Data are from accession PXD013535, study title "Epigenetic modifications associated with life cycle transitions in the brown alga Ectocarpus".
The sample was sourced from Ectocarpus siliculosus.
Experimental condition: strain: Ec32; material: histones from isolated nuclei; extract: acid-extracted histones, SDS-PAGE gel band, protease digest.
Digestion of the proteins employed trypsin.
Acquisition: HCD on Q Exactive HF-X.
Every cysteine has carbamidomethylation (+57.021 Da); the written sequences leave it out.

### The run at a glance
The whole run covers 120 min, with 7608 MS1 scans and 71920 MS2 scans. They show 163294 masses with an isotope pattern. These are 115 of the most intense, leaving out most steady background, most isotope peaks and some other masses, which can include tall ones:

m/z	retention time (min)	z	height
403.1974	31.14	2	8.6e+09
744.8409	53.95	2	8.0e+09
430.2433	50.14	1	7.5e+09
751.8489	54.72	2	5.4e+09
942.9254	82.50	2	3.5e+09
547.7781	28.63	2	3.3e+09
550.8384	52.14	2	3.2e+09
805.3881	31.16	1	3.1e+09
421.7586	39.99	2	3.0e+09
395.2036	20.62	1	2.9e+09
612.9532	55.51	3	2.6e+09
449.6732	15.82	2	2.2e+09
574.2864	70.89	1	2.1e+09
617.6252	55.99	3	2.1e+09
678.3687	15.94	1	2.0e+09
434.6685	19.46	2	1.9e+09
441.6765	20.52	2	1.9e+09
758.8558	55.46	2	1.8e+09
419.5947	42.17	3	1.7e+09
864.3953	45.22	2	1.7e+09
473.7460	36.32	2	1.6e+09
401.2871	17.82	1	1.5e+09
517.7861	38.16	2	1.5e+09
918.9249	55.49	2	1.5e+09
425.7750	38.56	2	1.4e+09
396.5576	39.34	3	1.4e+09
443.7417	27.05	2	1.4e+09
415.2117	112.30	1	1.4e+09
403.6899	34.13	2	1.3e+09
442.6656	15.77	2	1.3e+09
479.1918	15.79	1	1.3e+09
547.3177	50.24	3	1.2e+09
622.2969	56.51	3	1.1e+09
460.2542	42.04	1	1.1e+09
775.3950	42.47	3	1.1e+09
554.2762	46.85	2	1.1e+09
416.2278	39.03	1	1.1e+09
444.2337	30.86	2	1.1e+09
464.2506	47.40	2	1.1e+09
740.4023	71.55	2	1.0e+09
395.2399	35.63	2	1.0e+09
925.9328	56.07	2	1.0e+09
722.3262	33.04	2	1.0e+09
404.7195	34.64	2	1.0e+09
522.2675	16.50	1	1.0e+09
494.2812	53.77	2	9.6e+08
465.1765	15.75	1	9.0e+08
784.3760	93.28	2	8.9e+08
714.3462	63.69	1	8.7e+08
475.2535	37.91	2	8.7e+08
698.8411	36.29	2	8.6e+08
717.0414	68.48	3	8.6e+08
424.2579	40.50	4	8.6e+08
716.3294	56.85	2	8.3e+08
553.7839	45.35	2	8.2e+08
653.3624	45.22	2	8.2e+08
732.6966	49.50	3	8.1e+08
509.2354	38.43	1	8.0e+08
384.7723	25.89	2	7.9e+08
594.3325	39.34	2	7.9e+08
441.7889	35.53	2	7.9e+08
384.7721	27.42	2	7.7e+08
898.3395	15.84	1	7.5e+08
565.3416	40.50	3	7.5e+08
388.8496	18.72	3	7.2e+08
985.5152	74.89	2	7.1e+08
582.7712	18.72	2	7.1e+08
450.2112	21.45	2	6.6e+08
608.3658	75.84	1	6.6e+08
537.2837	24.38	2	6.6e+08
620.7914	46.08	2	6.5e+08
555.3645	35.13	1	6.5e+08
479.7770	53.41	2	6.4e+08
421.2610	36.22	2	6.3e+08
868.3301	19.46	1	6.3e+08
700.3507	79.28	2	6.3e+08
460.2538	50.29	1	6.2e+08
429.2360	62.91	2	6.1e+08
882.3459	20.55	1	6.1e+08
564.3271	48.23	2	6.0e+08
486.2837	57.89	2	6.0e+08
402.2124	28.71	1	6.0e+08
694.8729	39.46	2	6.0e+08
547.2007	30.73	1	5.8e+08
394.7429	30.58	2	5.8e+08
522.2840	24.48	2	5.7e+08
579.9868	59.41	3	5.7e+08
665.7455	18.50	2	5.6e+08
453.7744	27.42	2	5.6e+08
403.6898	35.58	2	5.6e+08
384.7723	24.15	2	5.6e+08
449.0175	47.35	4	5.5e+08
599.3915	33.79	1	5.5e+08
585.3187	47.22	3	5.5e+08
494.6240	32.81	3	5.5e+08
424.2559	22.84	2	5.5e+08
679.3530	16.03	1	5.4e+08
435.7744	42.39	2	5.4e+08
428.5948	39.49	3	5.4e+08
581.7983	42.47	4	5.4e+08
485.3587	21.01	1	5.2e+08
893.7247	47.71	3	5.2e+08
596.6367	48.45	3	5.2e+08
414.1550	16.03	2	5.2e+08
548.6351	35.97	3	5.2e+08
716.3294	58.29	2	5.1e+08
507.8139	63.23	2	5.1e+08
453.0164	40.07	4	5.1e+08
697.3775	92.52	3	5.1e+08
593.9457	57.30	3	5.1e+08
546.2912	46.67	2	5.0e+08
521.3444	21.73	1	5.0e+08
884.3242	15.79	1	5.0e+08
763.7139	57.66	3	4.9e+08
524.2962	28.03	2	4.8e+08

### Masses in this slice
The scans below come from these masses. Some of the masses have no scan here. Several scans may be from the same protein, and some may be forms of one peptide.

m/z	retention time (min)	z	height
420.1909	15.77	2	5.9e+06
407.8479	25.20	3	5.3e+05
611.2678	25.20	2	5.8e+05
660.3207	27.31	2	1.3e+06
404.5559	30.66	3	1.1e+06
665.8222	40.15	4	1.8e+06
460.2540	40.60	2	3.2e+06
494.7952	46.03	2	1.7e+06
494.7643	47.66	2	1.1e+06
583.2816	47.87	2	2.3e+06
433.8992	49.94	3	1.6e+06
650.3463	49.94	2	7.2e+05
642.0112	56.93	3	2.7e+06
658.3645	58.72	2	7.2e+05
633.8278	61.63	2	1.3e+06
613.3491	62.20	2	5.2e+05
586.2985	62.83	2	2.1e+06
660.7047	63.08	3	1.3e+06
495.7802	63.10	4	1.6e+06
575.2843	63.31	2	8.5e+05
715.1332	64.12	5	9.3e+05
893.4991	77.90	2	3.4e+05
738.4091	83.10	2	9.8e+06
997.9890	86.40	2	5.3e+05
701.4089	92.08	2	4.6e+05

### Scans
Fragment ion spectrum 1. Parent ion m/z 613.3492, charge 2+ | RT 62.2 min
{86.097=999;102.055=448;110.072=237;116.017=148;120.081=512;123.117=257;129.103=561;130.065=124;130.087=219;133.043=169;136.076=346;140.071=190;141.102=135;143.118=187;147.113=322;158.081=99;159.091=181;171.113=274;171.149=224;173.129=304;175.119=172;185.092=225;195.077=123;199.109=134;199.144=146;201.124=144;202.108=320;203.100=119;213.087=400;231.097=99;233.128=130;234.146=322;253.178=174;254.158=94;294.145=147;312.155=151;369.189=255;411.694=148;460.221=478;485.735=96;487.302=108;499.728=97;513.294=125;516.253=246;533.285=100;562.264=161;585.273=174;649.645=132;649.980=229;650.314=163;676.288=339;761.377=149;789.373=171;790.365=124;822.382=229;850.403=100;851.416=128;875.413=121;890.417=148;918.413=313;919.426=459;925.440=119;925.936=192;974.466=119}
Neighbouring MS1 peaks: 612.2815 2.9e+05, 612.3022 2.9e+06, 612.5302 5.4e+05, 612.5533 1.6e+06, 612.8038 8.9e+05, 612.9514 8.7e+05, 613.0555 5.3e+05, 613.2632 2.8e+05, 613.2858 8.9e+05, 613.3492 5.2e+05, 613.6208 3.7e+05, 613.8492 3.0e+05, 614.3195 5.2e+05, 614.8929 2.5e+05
Peaks accounted for:
86.10 Imm-L/I
173.13 a2
175.12 y1
201.12 b2
487.30 y5
513.29 y11(2+)
Possible sequences:
1. TVPDAAAIGAALR	tentative, 55%
2. something else	tentative, 45%
From: Xylulose kinase (Esi_0003_0144, D7FW01), if the peptide is right

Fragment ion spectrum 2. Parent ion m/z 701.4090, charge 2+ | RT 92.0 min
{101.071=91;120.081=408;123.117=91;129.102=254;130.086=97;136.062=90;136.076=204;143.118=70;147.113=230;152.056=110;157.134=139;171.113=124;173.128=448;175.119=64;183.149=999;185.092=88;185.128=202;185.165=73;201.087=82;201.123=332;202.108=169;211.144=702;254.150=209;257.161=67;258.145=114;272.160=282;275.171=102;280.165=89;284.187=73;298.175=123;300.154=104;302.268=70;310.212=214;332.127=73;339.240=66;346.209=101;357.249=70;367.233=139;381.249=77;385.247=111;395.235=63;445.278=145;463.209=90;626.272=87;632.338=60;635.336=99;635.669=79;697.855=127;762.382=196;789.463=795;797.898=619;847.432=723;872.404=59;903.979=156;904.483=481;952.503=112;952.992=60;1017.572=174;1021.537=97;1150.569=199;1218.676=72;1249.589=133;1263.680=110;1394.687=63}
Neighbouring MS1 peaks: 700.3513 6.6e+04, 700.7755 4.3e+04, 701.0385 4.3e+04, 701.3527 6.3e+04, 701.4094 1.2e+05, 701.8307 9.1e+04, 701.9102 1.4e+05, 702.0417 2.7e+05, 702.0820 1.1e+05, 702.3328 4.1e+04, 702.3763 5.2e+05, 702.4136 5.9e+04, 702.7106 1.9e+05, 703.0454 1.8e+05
Peaks accounted for:
120.08 Imm-F
157.13 a2
175.12 y1
185.13 b2
254.15 b3-18
272.16 b3
280.17 int PSL-18
298.18 int PSL
357.25 a4
367.23 b4-18
385.25 b4
395.24 y7(2+)
789.46 y7
904.48 y8
1017.57 y9
Possible sequences:
1. LASLIDPSLFIGR	firm, 99%
From: Adenylosuccinate lyase (Adsl, D8LG38)

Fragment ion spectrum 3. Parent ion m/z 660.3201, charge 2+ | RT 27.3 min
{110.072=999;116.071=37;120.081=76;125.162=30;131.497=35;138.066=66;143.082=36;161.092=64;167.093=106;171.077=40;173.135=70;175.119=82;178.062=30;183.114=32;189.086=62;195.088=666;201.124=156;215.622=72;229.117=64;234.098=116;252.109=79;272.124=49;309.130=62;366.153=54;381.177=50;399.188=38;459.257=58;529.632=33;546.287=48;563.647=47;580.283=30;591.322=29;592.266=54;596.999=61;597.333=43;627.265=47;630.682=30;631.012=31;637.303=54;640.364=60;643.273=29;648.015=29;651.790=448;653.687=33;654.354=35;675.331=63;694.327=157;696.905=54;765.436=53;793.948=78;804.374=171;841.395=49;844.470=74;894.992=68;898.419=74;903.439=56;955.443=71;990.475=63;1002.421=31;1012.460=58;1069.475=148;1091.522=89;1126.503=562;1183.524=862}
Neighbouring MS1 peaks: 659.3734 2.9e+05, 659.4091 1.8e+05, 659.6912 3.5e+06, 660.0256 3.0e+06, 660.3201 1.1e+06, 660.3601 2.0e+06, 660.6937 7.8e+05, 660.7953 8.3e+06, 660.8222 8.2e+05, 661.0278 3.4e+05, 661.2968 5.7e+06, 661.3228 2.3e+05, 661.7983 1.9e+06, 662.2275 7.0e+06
Peaks accounted for:
201.12 a2
229.12 b2
399.19 b4-18
459.26 y5
546.29 y6
675.33 y7
804.37 y8
903.44 y9
990.48 y10
1091.52 y11
Possible sequences:
1. EVTSVEESPSGAK	good, 90%
From: Monooxygenase (Esi_0064_0092, D8LRC6)
Another precursor seems to contribute: HGGGGGGFGGGGFGSR [z=2] - y1 175.12, b2 195.09, b3 252.11, b4 309.13, b5 366.15, y6 580.28, b8 627.27, y7 637.30, y8 694.33, y9 841.40, y10 898.42, y11 955.44, b13 1002.42, y12 1012.46, y13 1069.48, y14 1126.50, y15 1183.52

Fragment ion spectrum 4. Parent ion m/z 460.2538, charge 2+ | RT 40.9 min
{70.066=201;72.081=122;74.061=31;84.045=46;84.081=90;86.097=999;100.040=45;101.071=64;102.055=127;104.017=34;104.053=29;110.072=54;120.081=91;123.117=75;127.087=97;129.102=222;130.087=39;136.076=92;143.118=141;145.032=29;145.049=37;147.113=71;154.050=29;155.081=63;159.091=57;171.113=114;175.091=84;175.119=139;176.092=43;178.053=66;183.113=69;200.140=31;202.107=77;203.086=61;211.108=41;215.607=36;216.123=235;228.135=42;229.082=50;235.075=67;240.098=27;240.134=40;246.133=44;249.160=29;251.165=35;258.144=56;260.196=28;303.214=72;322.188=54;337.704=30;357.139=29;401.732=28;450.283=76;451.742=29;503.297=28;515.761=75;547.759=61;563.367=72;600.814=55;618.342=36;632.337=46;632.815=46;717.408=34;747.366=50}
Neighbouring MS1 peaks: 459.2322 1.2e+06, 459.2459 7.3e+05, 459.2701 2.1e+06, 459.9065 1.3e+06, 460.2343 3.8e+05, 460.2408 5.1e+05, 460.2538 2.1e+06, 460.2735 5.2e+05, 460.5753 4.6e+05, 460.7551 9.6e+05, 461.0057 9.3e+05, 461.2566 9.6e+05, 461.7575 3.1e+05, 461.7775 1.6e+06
Peaks accounted for:
84.05 Imm-E-18
84.08 Imm-K-17
86.10 Imm-L/I
100.04 b1
101.07 Imm-Q
102.06 Imm-E
120.08 Imm-F
175.12 y1
229.08 b2
322.19 y2
337.70 y5-17(2+)
357.14 b3
401.73 y6-18(2+)
450.28 y3
451.74 prec-17(2+)
563.37 y4
Possible sequences:
1. (+42.01)-GEQLKFR	firm, 99%
From: Guanine nucleotide binding protein beta polypeptide 2-like 1 (Partial) (Esi_0516_0013, D8LNZ9)

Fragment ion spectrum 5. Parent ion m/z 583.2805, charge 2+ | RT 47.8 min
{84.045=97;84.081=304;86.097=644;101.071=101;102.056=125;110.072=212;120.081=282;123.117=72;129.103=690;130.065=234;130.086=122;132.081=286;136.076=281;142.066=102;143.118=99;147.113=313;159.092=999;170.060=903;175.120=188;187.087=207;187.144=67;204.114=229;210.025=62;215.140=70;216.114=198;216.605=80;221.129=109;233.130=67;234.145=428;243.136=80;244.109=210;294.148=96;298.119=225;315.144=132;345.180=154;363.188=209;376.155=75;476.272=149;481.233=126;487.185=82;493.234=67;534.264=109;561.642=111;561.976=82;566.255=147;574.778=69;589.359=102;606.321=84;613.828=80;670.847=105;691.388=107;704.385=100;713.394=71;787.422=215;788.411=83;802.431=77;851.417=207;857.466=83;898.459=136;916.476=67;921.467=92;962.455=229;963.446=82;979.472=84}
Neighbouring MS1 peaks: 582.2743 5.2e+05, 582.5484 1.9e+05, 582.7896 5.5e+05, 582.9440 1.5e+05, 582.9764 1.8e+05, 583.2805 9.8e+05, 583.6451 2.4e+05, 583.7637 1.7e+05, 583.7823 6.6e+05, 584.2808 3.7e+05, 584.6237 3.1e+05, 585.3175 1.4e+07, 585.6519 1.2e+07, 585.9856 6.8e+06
Peaks accounted for:
84.05 Imm-E-18
84.08 Imm-K-17
86.10 Imm-L/I
101.07 Imm-Q
102.06 Imm-E
129.10 y1-18
130.09 y1-17
147.11 y1
159.09 Imm-W
234.15 y2
298.12 b2-17
315.14 b2
345.18 y3-18
363.19 y3
376.16 int M(+15.99)DL
476.27 y4
481.23 y8-18(2+)
589.36 y5
704.39 y6
787.42 y7-64
851.42 y7
962.46 y8-17
979.47 y8
Possible sequences:
1. WQM(+15.99)DLIESK	firm, 99%
From: Uncharacterized protein (Esi_0108_0030, D7FHG6)

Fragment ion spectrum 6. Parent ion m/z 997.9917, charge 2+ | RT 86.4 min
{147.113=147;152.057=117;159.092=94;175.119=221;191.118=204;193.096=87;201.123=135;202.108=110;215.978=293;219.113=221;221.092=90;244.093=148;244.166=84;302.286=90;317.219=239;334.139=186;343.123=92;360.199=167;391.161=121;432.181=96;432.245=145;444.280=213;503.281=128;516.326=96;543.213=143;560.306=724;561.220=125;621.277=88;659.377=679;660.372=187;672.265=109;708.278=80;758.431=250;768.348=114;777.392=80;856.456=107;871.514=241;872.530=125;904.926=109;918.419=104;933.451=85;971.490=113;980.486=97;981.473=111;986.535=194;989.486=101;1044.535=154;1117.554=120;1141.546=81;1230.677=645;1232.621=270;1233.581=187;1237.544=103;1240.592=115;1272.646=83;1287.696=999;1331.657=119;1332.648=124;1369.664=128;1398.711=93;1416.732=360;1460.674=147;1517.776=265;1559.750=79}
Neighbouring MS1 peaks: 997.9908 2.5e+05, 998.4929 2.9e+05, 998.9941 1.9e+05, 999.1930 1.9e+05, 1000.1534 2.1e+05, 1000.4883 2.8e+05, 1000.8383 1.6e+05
Peaks accounted for:
147.11 y1
191.12 a2
219.11 b2
244.09 int ADG
317.22 y3
334.14 b3
391.16 b4
432.25 y4
503.28 y5
560.31 y6
561.22 b6-18
659.38 y7
708.28 b7
758.43 y8
871.51 y9
986.54 y10
989.49 prec-17(2+)
1230.68 y12
1237.54 b12
1287.70 y13
1398.71 y14-18
1416.73 y14
1517.78 y15
Possible sequences:
1. FADGSTEGPFDLVVGADGIK	firm, 99%
From: Monooxygenase (Esi_0064_0092, D8LRC6)

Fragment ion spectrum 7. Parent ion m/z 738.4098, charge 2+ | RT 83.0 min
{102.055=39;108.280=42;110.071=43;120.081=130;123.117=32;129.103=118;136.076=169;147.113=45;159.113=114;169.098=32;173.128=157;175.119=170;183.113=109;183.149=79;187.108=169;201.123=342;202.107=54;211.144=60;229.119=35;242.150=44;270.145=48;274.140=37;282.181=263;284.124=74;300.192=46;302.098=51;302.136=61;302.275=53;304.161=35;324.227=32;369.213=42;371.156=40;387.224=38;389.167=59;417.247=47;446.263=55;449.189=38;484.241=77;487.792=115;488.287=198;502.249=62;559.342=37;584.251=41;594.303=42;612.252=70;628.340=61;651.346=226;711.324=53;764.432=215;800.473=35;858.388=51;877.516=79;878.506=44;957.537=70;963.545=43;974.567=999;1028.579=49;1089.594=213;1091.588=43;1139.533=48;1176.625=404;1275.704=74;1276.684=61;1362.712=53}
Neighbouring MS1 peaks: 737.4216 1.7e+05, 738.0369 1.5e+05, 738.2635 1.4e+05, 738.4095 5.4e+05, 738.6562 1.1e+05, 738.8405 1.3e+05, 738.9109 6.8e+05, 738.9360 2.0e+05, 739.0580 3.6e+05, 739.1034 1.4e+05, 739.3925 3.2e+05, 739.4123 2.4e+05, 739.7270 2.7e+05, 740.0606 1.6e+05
Peaks accounted for:
102.06 Imm-E
136.08 Imm-Y
159.11 int SV-28
169.10 int SV-18
173.13 a2
175.12 y1
183.11 b2-18
183.15 int PI-28
187.11 int SV
201.12 b2
211.14 int PI
274.14 int SVS
282.18 b3-18
284.12 int VSD-18
300.19 b3
302.14 int VSD
304.16 y2
324.23 int PIL
369.21 b4-18
387.22 b4
389.17 int SVSD
417.25 y3
484.24 b5-18
487.79 y8(2+)
488.29 y4
502.25 b5
651.35 y5
764.43 y6
877.52 y7
957.54 y8-17
974.57 y8
1089.59 y9
1176.63 y10
1275.70 y11
Possible sequences:
1. LSVSDPILYAIER	firm, 99%
From: Uncharacterized protein (Esi_0108_0030, D7FHG6)

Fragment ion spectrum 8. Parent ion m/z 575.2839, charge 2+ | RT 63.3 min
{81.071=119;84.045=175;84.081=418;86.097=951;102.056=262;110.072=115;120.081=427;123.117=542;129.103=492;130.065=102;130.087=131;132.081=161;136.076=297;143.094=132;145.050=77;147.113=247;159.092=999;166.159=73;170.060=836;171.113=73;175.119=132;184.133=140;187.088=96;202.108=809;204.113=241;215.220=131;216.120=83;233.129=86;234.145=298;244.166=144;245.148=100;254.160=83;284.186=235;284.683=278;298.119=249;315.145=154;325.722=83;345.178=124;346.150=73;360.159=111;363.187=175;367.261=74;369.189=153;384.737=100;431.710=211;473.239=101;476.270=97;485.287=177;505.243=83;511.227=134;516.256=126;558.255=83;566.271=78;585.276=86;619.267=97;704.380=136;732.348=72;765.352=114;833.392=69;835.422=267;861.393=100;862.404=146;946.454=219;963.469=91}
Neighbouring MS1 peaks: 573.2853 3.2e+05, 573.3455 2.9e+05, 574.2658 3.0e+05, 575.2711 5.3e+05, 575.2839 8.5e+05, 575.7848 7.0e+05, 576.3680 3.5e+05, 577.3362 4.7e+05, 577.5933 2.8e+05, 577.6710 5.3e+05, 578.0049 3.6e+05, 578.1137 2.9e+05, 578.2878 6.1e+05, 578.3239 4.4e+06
Compared with scan 5, this peptide measures about 15.99 Da lighter. Shared peaks include that scan's b2, y1, y2, y3, y4 and y6. Moved by the same mass: that scan's y7 to 835.42, y8 to 963.47.
Peaks accounted for:
84.05 Imm-E-18
84.08 Imm-K-17
86.10 Imm-L/I
102.06 Imm-E
129.10 y1-18
130.09 y1-17
147.11 y1
159.09 Imm-W
234.15 y2
298.12 b2-17
315.15 b2
345.18 y3-18
360.16 int MDL
363.19 y3
473.24 y8-18(2+)
476.27 y4
566.27 prec-18(2+)
704.38 y6
835.42 y7
946.45 y8-17
963.47 y8
Possible sequences:
1. WQMDLIESK	firm, 99%
From: Uncharacterized protein (Esi_0108_0030, D7FHG6)

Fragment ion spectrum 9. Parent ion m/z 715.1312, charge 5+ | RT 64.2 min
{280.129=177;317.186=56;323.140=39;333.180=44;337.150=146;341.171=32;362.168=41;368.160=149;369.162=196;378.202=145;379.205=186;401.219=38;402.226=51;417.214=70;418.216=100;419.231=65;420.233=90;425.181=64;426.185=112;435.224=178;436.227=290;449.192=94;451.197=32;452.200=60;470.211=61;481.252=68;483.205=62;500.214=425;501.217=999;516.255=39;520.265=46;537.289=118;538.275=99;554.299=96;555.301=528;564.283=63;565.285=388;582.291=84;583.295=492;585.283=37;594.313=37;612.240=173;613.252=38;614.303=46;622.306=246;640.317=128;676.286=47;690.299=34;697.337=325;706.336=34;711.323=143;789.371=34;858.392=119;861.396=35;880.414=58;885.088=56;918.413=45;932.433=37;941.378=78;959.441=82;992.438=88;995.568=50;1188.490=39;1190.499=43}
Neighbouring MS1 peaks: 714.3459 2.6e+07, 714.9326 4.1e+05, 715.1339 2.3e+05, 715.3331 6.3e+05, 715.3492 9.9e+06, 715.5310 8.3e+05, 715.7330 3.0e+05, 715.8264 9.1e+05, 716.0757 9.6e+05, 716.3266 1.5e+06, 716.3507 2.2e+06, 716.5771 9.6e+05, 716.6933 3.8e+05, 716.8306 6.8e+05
Peaks accounted for: nothing assigned
Possible sequences: none found

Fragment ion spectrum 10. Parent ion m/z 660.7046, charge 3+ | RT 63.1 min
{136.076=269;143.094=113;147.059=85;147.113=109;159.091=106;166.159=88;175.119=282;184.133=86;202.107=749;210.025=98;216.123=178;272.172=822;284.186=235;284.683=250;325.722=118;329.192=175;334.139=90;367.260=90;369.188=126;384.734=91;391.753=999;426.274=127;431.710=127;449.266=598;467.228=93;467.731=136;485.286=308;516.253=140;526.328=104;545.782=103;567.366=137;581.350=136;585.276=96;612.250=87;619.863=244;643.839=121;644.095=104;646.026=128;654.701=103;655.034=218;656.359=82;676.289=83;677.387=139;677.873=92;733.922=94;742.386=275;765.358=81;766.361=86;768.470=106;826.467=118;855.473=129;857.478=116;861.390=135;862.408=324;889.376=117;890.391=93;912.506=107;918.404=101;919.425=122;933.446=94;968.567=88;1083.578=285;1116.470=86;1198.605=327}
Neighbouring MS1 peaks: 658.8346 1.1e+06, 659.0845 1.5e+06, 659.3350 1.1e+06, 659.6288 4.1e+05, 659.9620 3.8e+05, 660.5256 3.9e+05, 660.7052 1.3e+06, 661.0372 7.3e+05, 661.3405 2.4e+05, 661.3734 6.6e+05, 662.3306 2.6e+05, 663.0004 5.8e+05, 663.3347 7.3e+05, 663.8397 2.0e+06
Peaks accounted for:
175.12 y1
284.68 b6(2+)
391.75 b8(2+)
449.27 y8(2+)
654.70 prec-18(3+)
655.03 prec-17(3+)
742.39 y14(2+)
912.51 y17(2+)
968.57 b10
1083.58 b11
1198.61 y11
Possible sequences:
1. VGLGR(+14.02)ALTADDVGAPRELR	tentative, 45%
2. something else	tentative, 55%
From: non-specific serine/threonine protein kinase (Esi_0475_0012, D7G2H1), if the peptide is right

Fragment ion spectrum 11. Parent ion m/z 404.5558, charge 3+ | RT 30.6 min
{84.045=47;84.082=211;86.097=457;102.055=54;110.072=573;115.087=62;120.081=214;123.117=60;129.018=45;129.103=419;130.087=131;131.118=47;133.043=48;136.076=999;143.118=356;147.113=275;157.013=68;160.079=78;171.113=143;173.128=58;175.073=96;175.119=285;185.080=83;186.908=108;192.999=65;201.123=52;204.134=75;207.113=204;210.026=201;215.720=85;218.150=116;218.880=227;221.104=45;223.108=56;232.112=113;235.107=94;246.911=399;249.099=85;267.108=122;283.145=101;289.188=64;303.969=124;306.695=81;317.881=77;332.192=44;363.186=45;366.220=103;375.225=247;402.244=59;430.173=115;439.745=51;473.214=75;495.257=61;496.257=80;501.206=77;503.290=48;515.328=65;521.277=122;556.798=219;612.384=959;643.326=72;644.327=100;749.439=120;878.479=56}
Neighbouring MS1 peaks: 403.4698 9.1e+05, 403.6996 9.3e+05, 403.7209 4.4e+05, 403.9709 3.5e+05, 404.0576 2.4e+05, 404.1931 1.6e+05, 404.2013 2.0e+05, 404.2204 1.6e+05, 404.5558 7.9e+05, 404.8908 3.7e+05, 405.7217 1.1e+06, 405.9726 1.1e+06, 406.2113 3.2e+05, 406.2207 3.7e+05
Peaks accounted for:
84.05 Imm-E-18
86.10 Imm-L/I
102.06 Imm-E
110.07 Imm-H
136.08 Imm-Y
143.12 a2
171.11 b2
175.12 y1
207.11 int AY-28
235.11 int AY
249.10 int EH-18
267.11 int EH
306.70 y5(2+)
375.23 y6(2+)
402.24 y3
430.17 int YEH
439.75 y7(2+)
501.21 int AYEH
515.33 y4
521.28 y8(2+)
556.80 y9(2+)
612.38 y5
749.44 y6
878.48 y7
Possible sequences:
1. VAYEHPLVQR	firm, 99%
From: Adenylosuccinate lyase (Adsl, D8LG38)

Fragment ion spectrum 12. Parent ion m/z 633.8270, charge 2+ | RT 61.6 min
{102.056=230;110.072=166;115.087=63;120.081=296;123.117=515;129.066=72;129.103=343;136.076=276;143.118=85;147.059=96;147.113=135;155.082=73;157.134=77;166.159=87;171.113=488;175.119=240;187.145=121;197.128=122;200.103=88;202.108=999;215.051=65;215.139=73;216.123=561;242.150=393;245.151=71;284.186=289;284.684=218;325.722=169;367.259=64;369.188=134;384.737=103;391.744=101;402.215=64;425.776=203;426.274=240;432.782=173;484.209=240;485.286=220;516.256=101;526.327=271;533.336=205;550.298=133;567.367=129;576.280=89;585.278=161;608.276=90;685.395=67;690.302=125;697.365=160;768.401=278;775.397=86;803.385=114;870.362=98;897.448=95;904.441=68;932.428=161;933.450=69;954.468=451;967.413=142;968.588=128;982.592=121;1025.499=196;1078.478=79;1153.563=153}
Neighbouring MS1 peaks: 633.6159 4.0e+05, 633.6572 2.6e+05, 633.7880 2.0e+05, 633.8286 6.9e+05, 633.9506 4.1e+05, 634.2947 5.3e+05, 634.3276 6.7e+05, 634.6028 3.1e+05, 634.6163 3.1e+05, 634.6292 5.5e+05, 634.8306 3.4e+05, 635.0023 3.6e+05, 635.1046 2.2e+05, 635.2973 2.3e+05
Peaks accounted for:
102.06 Imm-E
120.08 Imm-F
143.12 a2
171.11 b2
175.12 y1
200.10 int GAA
242.15 b3
550.30 y4
697.37 y5
768.40 y6
897.45 y7
954.47 y8
1025.50 y9
1153.56 y11
Possible sequences:
1. LGAAGEAFFVER	firm, 99%
From: phosphatidate phosphatase (Lipin, D7G275)

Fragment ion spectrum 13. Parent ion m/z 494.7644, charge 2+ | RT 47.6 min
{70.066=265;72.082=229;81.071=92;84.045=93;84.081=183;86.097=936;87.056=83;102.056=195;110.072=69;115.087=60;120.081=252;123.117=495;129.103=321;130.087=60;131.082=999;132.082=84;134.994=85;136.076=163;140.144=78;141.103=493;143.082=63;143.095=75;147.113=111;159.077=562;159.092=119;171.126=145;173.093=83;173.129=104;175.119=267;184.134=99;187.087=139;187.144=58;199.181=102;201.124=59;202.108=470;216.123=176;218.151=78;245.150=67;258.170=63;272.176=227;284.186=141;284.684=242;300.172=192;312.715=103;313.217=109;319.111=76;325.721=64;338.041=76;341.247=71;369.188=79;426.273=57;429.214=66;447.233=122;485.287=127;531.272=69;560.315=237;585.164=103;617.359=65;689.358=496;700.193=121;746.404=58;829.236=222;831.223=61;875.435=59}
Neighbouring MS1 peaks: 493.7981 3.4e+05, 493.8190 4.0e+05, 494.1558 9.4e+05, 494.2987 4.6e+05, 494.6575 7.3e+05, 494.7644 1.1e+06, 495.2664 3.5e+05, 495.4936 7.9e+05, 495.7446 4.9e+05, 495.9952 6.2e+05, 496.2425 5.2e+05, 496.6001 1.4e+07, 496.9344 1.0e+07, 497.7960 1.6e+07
Peaks accounted for:
84.05 Imm-E-18
86.10 Imm-L/I
102.06 Imm-E
159.09 Imm-W
175.12 y1
272.18 a2
300.17 b2
429.21 b3
447.23 y4
560.32 y5
689.36 y6
875.44 y7
Possible sequences:
1. LWEIQSGR	firm, 99%
From: Guanine nucleotide binding protein beta polypeptide 2-like 1 (Partial) (Esi_0516_0013, D8LNZ9)

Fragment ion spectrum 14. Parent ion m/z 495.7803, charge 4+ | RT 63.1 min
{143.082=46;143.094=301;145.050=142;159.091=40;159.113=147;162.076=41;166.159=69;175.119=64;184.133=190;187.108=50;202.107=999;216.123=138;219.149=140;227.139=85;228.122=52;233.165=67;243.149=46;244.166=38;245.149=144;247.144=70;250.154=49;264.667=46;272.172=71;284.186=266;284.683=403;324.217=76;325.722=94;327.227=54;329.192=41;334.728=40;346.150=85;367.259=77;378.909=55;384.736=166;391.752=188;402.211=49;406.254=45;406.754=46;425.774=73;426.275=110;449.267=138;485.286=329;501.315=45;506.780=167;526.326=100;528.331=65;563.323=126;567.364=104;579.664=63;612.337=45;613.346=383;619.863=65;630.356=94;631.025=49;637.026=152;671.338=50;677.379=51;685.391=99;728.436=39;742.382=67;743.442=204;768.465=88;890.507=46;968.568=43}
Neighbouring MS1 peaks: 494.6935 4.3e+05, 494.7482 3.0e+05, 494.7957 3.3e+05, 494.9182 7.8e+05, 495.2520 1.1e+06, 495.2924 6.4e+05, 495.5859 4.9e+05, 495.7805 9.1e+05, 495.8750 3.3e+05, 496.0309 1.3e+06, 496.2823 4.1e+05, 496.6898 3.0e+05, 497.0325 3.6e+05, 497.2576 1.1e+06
Peaks accounted for:
175.12 y1
284.68 b6(2+)
391.75 b8(2+)
449.27 y8(2+)
506.78 y9(2+)
742.38 y14(2+)
968.57 b10
Possible sequences:
1. VGLGR(+14.02)ALTADDVGAPRELR	tentative, 50%
2. something else	tentative, 50%
From: non-specific serine/threonine protein kinase (Esi_0475_0012, D7G2H1), if the peptide is right

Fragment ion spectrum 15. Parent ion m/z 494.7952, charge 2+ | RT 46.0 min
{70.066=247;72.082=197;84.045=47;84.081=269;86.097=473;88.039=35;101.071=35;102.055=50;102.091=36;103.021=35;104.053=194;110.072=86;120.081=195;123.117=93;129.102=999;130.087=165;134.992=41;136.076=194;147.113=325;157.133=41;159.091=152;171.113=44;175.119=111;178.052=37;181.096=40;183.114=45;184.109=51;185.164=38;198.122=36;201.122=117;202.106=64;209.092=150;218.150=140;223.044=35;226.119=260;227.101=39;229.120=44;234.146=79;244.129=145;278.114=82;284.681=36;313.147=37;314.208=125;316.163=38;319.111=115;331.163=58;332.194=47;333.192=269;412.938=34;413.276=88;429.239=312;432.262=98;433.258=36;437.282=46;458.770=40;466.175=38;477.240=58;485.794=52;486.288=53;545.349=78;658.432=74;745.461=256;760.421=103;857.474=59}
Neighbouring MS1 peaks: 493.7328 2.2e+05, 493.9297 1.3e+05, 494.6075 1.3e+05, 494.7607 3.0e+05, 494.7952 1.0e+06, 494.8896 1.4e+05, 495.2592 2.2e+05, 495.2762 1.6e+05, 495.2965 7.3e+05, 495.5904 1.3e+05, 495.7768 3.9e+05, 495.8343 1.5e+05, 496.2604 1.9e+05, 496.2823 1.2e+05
Peaks accounted for:
72.08 Imm-V
84.08 Imm-K-17
86.10 Imm-L/I
88.04 a1
129.10 y1-18
130.09 y1-17
147.11 y1
159.09 Imm-W
226.12 b2-18
227.10 b2-17
244.13 b2
313.15 b3-18
314.21 int SII
316.16 y2-17
331.16 b3
333.19 y2
413.28 int SIIV
432.26 y3
437.28 y7(2+)
485.79 prec-18(2+)
486.29 prec-17(2+)
545.35 y4
658.43 y5
745.46 y6
Possible sequences:
1. DKSIIVWK	firm, 99%
From: Guanine nucleotide binding protein beta polypeptide 2-like 1 (Partial) (Esi_0516_0013, D8LNZ9)

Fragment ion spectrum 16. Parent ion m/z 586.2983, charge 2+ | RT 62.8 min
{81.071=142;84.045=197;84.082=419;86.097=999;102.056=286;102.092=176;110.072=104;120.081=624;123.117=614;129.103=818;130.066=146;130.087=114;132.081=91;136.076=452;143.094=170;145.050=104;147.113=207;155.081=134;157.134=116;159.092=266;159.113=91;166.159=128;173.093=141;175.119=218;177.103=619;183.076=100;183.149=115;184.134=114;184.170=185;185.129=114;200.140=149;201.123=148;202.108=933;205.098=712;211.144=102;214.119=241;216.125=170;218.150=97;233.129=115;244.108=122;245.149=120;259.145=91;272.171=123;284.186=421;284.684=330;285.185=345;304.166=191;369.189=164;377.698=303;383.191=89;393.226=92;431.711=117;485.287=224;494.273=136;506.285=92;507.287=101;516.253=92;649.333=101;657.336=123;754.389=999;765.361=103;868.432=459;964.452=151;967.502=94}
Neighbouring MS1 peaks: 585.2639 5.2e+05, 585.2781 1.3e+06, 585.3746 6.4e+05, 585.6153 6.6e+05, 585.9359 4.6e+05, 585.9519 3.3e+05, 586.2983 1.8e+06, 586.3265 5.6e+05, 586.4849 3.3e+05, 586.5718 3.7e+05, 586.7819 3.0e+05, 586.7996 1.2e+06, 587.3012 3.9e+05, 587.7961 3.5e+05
Peaks accounted for:
120.08 Imm-F
136.08 Imm-Y
175.12 y1
177.10 a2
205.10 b2
304.17 b3
369.19 y6-17(2+)
377.70 y6(2+)
393.23 y3
494.27 y4
657.34 y5
754.39 y6
868.43 y7
967.50 y8
Possible sequences:
1. GFVNPYTAFR	firm, 99%
From: Uncharacterized protein (Esi_0108_0030, D7FHG6)

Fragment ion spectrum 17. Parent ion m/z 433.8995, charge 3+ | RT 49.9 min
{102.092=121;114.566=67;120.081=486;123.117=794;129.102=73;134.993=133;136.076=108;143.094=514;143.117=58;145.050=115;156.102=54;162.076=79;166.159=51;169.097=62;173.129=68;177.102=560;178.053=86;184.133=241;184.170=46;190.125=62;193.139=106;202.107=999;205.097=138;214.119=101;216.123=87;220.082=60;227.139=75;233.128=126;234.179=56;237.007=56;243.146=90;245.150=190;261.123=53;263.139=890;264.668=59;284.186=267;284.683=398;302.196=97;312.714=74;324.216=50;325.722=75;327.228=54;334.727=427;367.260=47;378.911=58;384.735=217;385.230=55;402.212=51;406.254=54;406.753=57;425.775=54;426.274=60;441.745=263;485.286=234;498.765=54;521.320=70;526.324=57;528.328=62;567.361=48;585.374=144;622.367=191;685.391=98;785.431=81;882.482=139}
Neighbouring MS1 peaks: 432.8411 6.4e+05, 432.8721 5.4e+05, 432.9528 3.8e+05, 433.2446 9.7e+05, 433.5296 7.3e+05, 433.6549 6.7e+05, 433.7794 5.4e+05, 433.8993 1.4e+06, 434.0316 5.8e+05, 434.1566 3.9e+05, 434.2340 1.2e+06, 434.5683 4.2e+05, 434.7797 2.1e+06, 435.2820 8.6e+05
Compared with scan 16, the neutral mass is about 128.09 Da heavier. Recurring here: scan 16's b2. Shifted by that mass, divided by the ion's charge: that scan's y3 to 521.32 (y4 here), y4 to 622.37 (y5 here), y5 to 785.43 (y6 here), y6 to 882.48 (y7 here), y6(2+) to 441.75 (y7(2+) here).
Peaks accounted for:
120.08 Imm-F
129.10 y1-18
136.08 Imm-Y
177.10 a2
205.10 b2
441.75 y7(2+)
498.77 y8(2+)
521.32 y4
622.37 y5
785.43 y6
882.48 y7
Possible sequences:
1. GFVNPYTAFRK	firm, 99%
From: Uncharacterized protein (Esi_0108_0030, D7FHG6)

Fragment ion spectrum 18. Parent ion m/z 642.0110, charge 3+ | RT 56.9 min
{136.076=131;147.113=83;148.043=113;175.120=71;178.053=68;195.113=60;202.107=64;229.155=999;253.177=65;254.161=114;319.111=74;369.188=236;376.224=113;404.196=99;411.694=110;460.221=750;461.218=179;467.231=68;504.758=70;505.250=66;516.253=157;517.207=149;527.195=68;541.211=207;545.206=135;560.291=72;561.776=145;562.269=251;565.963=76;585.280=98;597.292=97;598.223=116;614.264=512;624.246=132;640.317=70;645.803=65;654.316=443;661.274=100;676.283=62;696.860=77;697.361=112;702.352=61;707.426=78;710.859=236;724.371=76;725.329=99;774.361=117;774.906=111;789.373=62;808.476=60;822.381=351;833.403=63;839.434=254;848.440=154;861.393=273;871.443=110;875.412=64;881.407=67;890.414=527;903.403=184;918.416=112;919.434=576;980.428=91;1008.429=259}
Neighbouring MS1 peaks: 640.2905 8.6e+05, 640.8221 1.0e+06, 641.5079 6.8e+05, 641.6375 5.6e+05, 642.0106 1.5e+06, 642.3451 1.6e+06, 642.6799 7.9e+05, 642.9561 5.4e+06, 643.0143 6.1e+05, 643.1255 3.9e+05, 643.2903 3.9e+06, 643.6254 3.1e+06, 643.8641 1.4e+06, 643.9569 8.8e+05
Peaks accounted for: nothing assigned
Possible sequences: no peptide assigned

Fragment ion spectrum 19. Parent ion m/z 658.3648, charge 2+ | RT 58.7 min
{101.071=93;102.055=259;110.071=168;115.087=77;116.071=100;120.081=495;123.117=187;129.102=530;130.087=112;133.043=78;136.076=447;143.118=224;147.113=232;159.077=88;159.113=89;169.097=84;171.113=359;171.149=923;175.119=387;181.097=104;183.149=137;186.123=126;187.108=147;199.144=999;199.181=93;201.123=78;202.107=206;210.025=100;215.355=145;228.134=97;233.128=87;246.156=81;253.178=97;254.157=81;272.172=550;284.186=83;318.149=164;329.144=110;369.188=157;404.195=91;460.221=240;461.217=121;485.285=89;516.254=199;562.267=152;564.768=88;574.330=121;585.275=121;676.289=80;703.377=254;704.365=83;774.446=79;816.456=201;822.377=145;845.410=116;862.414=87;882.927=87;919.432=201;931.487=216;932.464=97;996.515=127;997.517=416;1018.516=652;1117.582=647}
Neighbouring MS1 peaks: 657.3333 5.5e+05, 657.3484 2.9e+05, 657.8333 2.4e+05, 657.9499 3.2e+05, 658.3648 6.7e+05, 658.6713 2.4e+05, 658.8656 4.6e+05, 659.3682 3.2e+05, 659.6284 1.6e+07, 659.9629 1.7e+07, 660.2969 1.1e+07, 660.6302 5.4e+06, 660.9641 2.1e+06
Peaks accounted for:
102.06 Imm-E
171.15 a2
175.12 y1
199.14 b2
246.16 y2
574.33 y5
703.38 y6
816.46 y7
931.49 y8
1018.52 y9
1117.58 y10
Possible sequences:
1. VVVSDIENTIAR	firm, 99%
From: phosphatidate phosphatase (Lipin, D7G275)

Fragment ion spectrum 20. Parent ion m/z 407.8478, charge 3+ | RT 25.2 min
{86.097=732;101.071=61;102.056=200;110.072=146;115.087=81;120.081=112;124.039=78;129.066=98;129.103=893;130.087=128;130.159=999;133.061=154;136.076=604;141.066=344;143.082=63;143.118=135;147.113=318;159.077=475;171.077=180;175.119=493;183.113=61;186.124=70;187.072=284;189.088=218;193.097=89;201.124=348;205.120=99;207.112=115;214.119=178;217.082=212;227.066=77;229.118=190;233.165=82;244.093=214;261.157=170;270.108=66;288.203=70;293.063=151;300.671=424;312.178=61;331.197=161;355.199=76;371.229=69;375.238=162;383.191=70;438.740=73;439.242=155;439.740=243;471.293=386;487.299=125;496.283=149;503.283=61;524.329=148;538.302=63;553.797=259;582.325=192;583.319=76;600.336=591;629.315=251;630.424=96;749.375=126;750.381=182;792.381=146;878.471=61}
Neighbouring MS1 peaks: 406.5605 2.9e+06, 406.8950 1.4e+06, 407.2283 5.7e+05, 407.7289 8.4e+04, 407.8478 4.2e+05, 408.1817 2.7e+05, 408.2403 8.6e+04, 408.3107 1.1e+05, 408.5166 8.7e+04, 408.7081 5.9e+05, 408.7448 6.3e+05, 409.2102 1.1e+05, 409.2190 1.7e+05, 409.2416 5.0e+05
Peaks accounted for:
101.07 Imm-Q
102.06 Imm-E
110.07 Imm-H
136.08 Imm-Y
159.08 a2
175.12 y1
187.07 b2
205.12 y3(2+)
312.18 y2
629.32 y5
792.38 y6
Possible sequences:
1. GEDQYGYPHR	firm, 99%
From: Guanine nucleotide binding protein beta polypeptide 2-like 1 (Partial) (Esi_0516_0013, D8LNZ9)

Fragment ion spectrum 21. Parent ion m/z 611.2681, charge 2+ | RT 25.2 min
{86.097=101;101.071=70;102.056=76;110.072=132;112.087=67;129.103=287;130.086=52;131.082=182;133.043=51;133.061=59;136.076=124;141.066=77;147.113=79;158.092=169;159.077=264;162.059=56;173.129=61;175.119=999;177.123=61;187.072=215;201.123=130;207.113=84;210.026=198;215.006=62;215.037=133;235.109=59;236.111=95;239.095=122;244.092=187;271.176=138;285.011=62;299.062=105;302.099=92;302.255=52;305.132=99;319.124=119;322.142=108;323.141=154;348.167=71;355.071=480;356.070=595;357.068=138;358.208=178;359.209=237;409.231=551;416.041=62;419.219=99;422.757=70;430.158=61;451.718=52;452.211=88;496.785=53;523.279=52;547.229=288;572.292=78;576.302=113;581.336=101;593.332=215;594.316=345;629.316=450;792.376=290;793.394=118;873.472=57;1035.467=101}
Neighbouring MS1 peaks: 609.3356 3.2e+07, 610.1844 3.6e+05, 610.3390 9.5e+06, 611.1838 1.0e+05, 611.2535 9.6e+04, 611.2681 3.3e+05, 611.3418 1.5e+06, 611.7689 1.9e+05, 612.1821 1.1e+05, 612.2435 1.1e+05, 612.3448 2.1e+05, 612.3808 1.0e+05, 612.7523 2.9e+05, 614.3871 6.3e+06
The same neutral mass as scan 20, in a different charge state and at about the same time. Shared peaks include that scan's b2, y1, y5 and y6.
Peaks accounted for:
101.07 Imm-Q
102.06 Imm-E
110.07 Imm-H
112.09 Imm-R-17
136.08 Imm-Y
158.09 y1-17
159.08 a2
175.12 y1
187.07 b2
302.10 b3
409.23 y3
430.16 b4
452.21 y7-17(2+)
572.29 y4
629.32 y5
792.38 y6
1035.47 y8
Possible sequences:
1. GEDQYGYPHR	firm, 99%
From: Guanine nucleotide binding protein beta polypeptide 2-like 1 (Partial) (Esi_0516_0013, D8LNZ9)

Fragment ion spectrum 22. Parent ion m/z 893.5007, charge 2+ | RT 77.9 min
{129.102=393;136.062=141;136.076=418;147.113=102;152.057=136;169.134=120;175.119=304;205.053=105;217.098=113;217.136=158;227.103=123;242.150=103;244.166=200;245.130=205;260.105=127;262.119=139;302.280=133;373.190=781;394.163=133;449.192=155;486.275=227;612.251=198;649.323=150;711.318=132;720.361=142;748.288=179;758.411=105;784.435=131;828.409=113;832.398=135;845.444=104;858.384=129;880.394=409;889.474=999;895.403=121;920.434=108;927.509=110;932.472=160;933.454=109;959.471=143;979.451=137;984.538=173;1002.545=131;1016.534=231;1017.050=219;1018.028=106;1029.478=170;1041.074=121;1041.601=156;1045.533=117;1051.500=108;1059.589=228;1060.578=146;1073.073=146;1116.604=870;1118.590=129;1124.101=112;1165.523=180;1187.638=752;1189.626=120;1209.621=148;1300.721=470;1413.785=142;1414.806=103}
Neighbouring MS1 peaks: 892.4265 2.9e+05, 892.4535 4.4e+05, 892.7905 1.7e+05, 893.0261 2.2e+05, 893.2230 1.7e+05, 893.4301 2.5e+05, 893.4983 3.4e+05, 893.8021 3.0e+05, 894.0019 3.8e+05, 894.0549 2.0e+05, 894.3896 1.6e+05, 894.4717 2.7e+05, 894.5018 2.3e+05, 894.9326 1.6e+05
Peaks accounted for:
175.12 y1
217.14 a2
242.15 int QI
245.13 b2
260.11 int MQ
373.19 b3
486.28 b4
784.44 b8
889.47 y9
984.54 y10-18
1002.55 y10
1059.59 y11
1116.60 y12
1187.64 y13
1300.72 y14
1413.79 y15
Possible sequences:
1. LMQILAGGLPSGVVSTSR	firm, 99%
From: Monooxygenase (Esi_0064_0092, D8LRC6)

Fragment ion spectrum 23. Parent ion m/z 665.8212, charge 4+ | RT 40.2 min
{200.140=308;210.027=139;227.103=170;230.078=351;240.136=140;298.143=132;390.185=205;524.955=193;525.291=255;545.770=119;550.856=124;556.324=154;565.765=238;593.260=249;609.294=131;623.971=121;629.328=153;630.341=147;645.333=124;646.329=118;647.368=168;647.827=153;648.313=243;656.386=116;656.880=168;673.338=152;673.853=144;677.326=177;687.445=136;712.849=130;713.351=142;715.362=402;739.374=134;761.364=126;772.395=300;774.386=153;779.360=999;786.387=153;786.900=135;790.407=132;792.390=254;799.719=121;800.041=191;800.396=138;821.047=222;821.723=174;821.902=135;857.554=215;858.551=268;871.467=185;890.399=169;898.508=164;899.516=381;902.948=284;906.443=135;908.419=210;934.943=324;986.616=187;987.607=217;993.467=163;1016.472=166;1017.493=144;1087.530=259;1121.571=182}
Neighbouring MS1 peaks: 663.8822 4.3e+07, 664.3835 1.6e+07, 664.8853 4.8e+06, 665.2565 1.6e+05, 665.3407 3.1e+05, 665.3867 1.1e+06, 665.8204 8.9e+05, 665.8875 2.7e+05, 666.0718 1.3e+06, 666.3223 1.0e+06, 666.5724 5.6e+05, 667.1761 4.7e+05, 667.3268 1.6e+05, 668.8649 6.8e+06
Peaks accounted for:
200.14 b2
240.14 b3-17
298.14 int PEA
390.19 y7(2+)
629.33 b6
677.33 y12(2+)
712.85 y13(2+)
713.35 y13(2+)+i
715.36 y7-64
739.37 b14(2+)
761.36 y7-18
774.39 b7-18
779.36 y7
786.39 y14(2+)
792.39 b7
821.05 y22(3+)
821.90 y15(2+)
890.40 y8-18
902.95 y17-64(2+)
908.42 y8
934.94 y17(2+)
1016.47 y18(2+)
Possible sequences:
1. AKGDEKYPEAFAGLM(+15.99)KEPGM(+15.99)TTEK	good, 90%
From: Uncharacterized protein (Esi_0108_0030, D7FHG6)

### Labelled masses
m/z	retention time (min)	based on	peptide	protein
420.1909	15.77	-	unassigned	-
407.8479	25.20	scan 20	GEDQYGYPHR	Guanine nucleotide binding protein beta polypeptide 2-like 1 (Partial) (D8LNZ9)
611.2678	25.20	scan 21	GEDQYGYPHR	Guanine nucleotide binding protein beta polypeptide 2-like 1 (Partial) (D8LNZ9)
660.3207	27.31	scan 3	EVTSVEESPSGAK	Monooxygenase (D8LRC6)
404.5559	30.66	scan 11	VAYEHPLVQR	Adsl
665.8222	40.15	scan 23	AKGDEKYPEAFAGLM(+15.99)KEPGM(+15.99)TTEK	Uncharacterized protein (D7FHG6)
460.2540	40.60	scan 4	(+42.01)-GEQLKFR	Guanine nucleotide binding protein beta polypeptide 2-like 1 (Partial) (D8LNZ9)
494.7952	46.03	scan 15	DKSIIVWK	Guanine nucleotide binding protein beta polypeptide 2-like 1 (Partial) (D8LNZ9)
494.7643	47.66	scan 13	LWEIQSGR	Guanine nucleotide binding protein beta polypeptide 2-like 1 (Partial) (D8LNZ9)
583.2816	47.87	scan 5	WQM(+15.99)DLIESK	Uncharacterized protein (D7FHG6)
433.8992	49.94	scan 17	GFVNPYTAFRK	Uncharacterized protein (D7FHG6)
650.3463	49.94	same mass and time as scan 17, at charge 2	GFVNPYTAFRK	Uncharacterized protein (D7FHG6)
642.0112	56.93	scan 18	unassigned	-
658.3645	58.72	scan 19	VVVSDIENTIAR	Lipin
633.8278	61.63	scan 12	LGAAGEAFFVER	Lipin
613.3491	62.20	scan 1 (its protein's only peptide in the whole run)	TVPDAAAIGAALR (uncertain)	Xylulose kinase (D7FW01), if the peptide is right (rests on one peptide)
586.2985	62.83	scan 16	GFVNPYTAFR	Uncharacterized protein (D7FHG6)
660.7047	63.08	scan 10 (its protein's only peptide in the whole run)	VGLGR(+14.02)ALTADDVGAPRELR (only a guess)	non-specific serine/threonine protein kinase (D7G2H1), if the peptide is right (rests on one peptide)
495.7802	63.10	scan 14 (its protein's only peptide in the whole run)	VGLGR(+14.02)ALTADDVGAPRELR (uncertain)	non-specific serine/threonine protein kinase (D7G2H1), if the peptide is right (rests on one peptide)
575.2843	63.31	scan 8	WQMDLIESK	Uncharacterized protein (D7FHG6)
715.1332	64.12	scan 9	unassigned	-
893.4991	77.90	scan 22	LMQILAGGLPSGVVSTSR	Monooxygenase (D8LRC6)
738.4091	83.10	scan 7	LSVSDPILYAIER	Uncharacterized protein (D7FHG6)
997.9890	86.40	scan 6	FADGSTEGPFDLVVGADGIK	Monooxygenase (D8LRC6)
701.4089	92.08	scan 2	LASLIDPSLFIGR	Adsl

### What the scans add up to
- Scans 2 and 11: 2 peptides of Adenylosuccinate lyase (Adsl, D8LG38). These scans cover residues 21-30 and 451-463 of its 497 residues.
- Scans 3, 6 and 22: 3 peptides of Monooxygenase (Esi_0064_0092, D8LRC6). These scans cover residues 189-219 and 222-241 of its 499 residues.
- Scans 4, 13, 15, 20 and 21: 4 peptides of Guanine nucleotide binding protein beta polypeptide 2-like 1 (Partial) (Esi_0516_0013, D8LNZ9). These scans cover residues 2-8, 37-44, 48-57 and 89-96 of its 206 residues.
- Scans 5, 7, 8, 16, 17 and 23: 5 peptides of Uncharacterized protein (Esi_0108_0030, D7FHG6). These scans cover residues 70-113 and 120-132 of its 186 residues.
- Scans 12 and 19: 2 peptides of phosphatidate phosphatase (Lipin, D7G275). These scans cover residues 34-45 and 1163-1174 of its 1608 residues.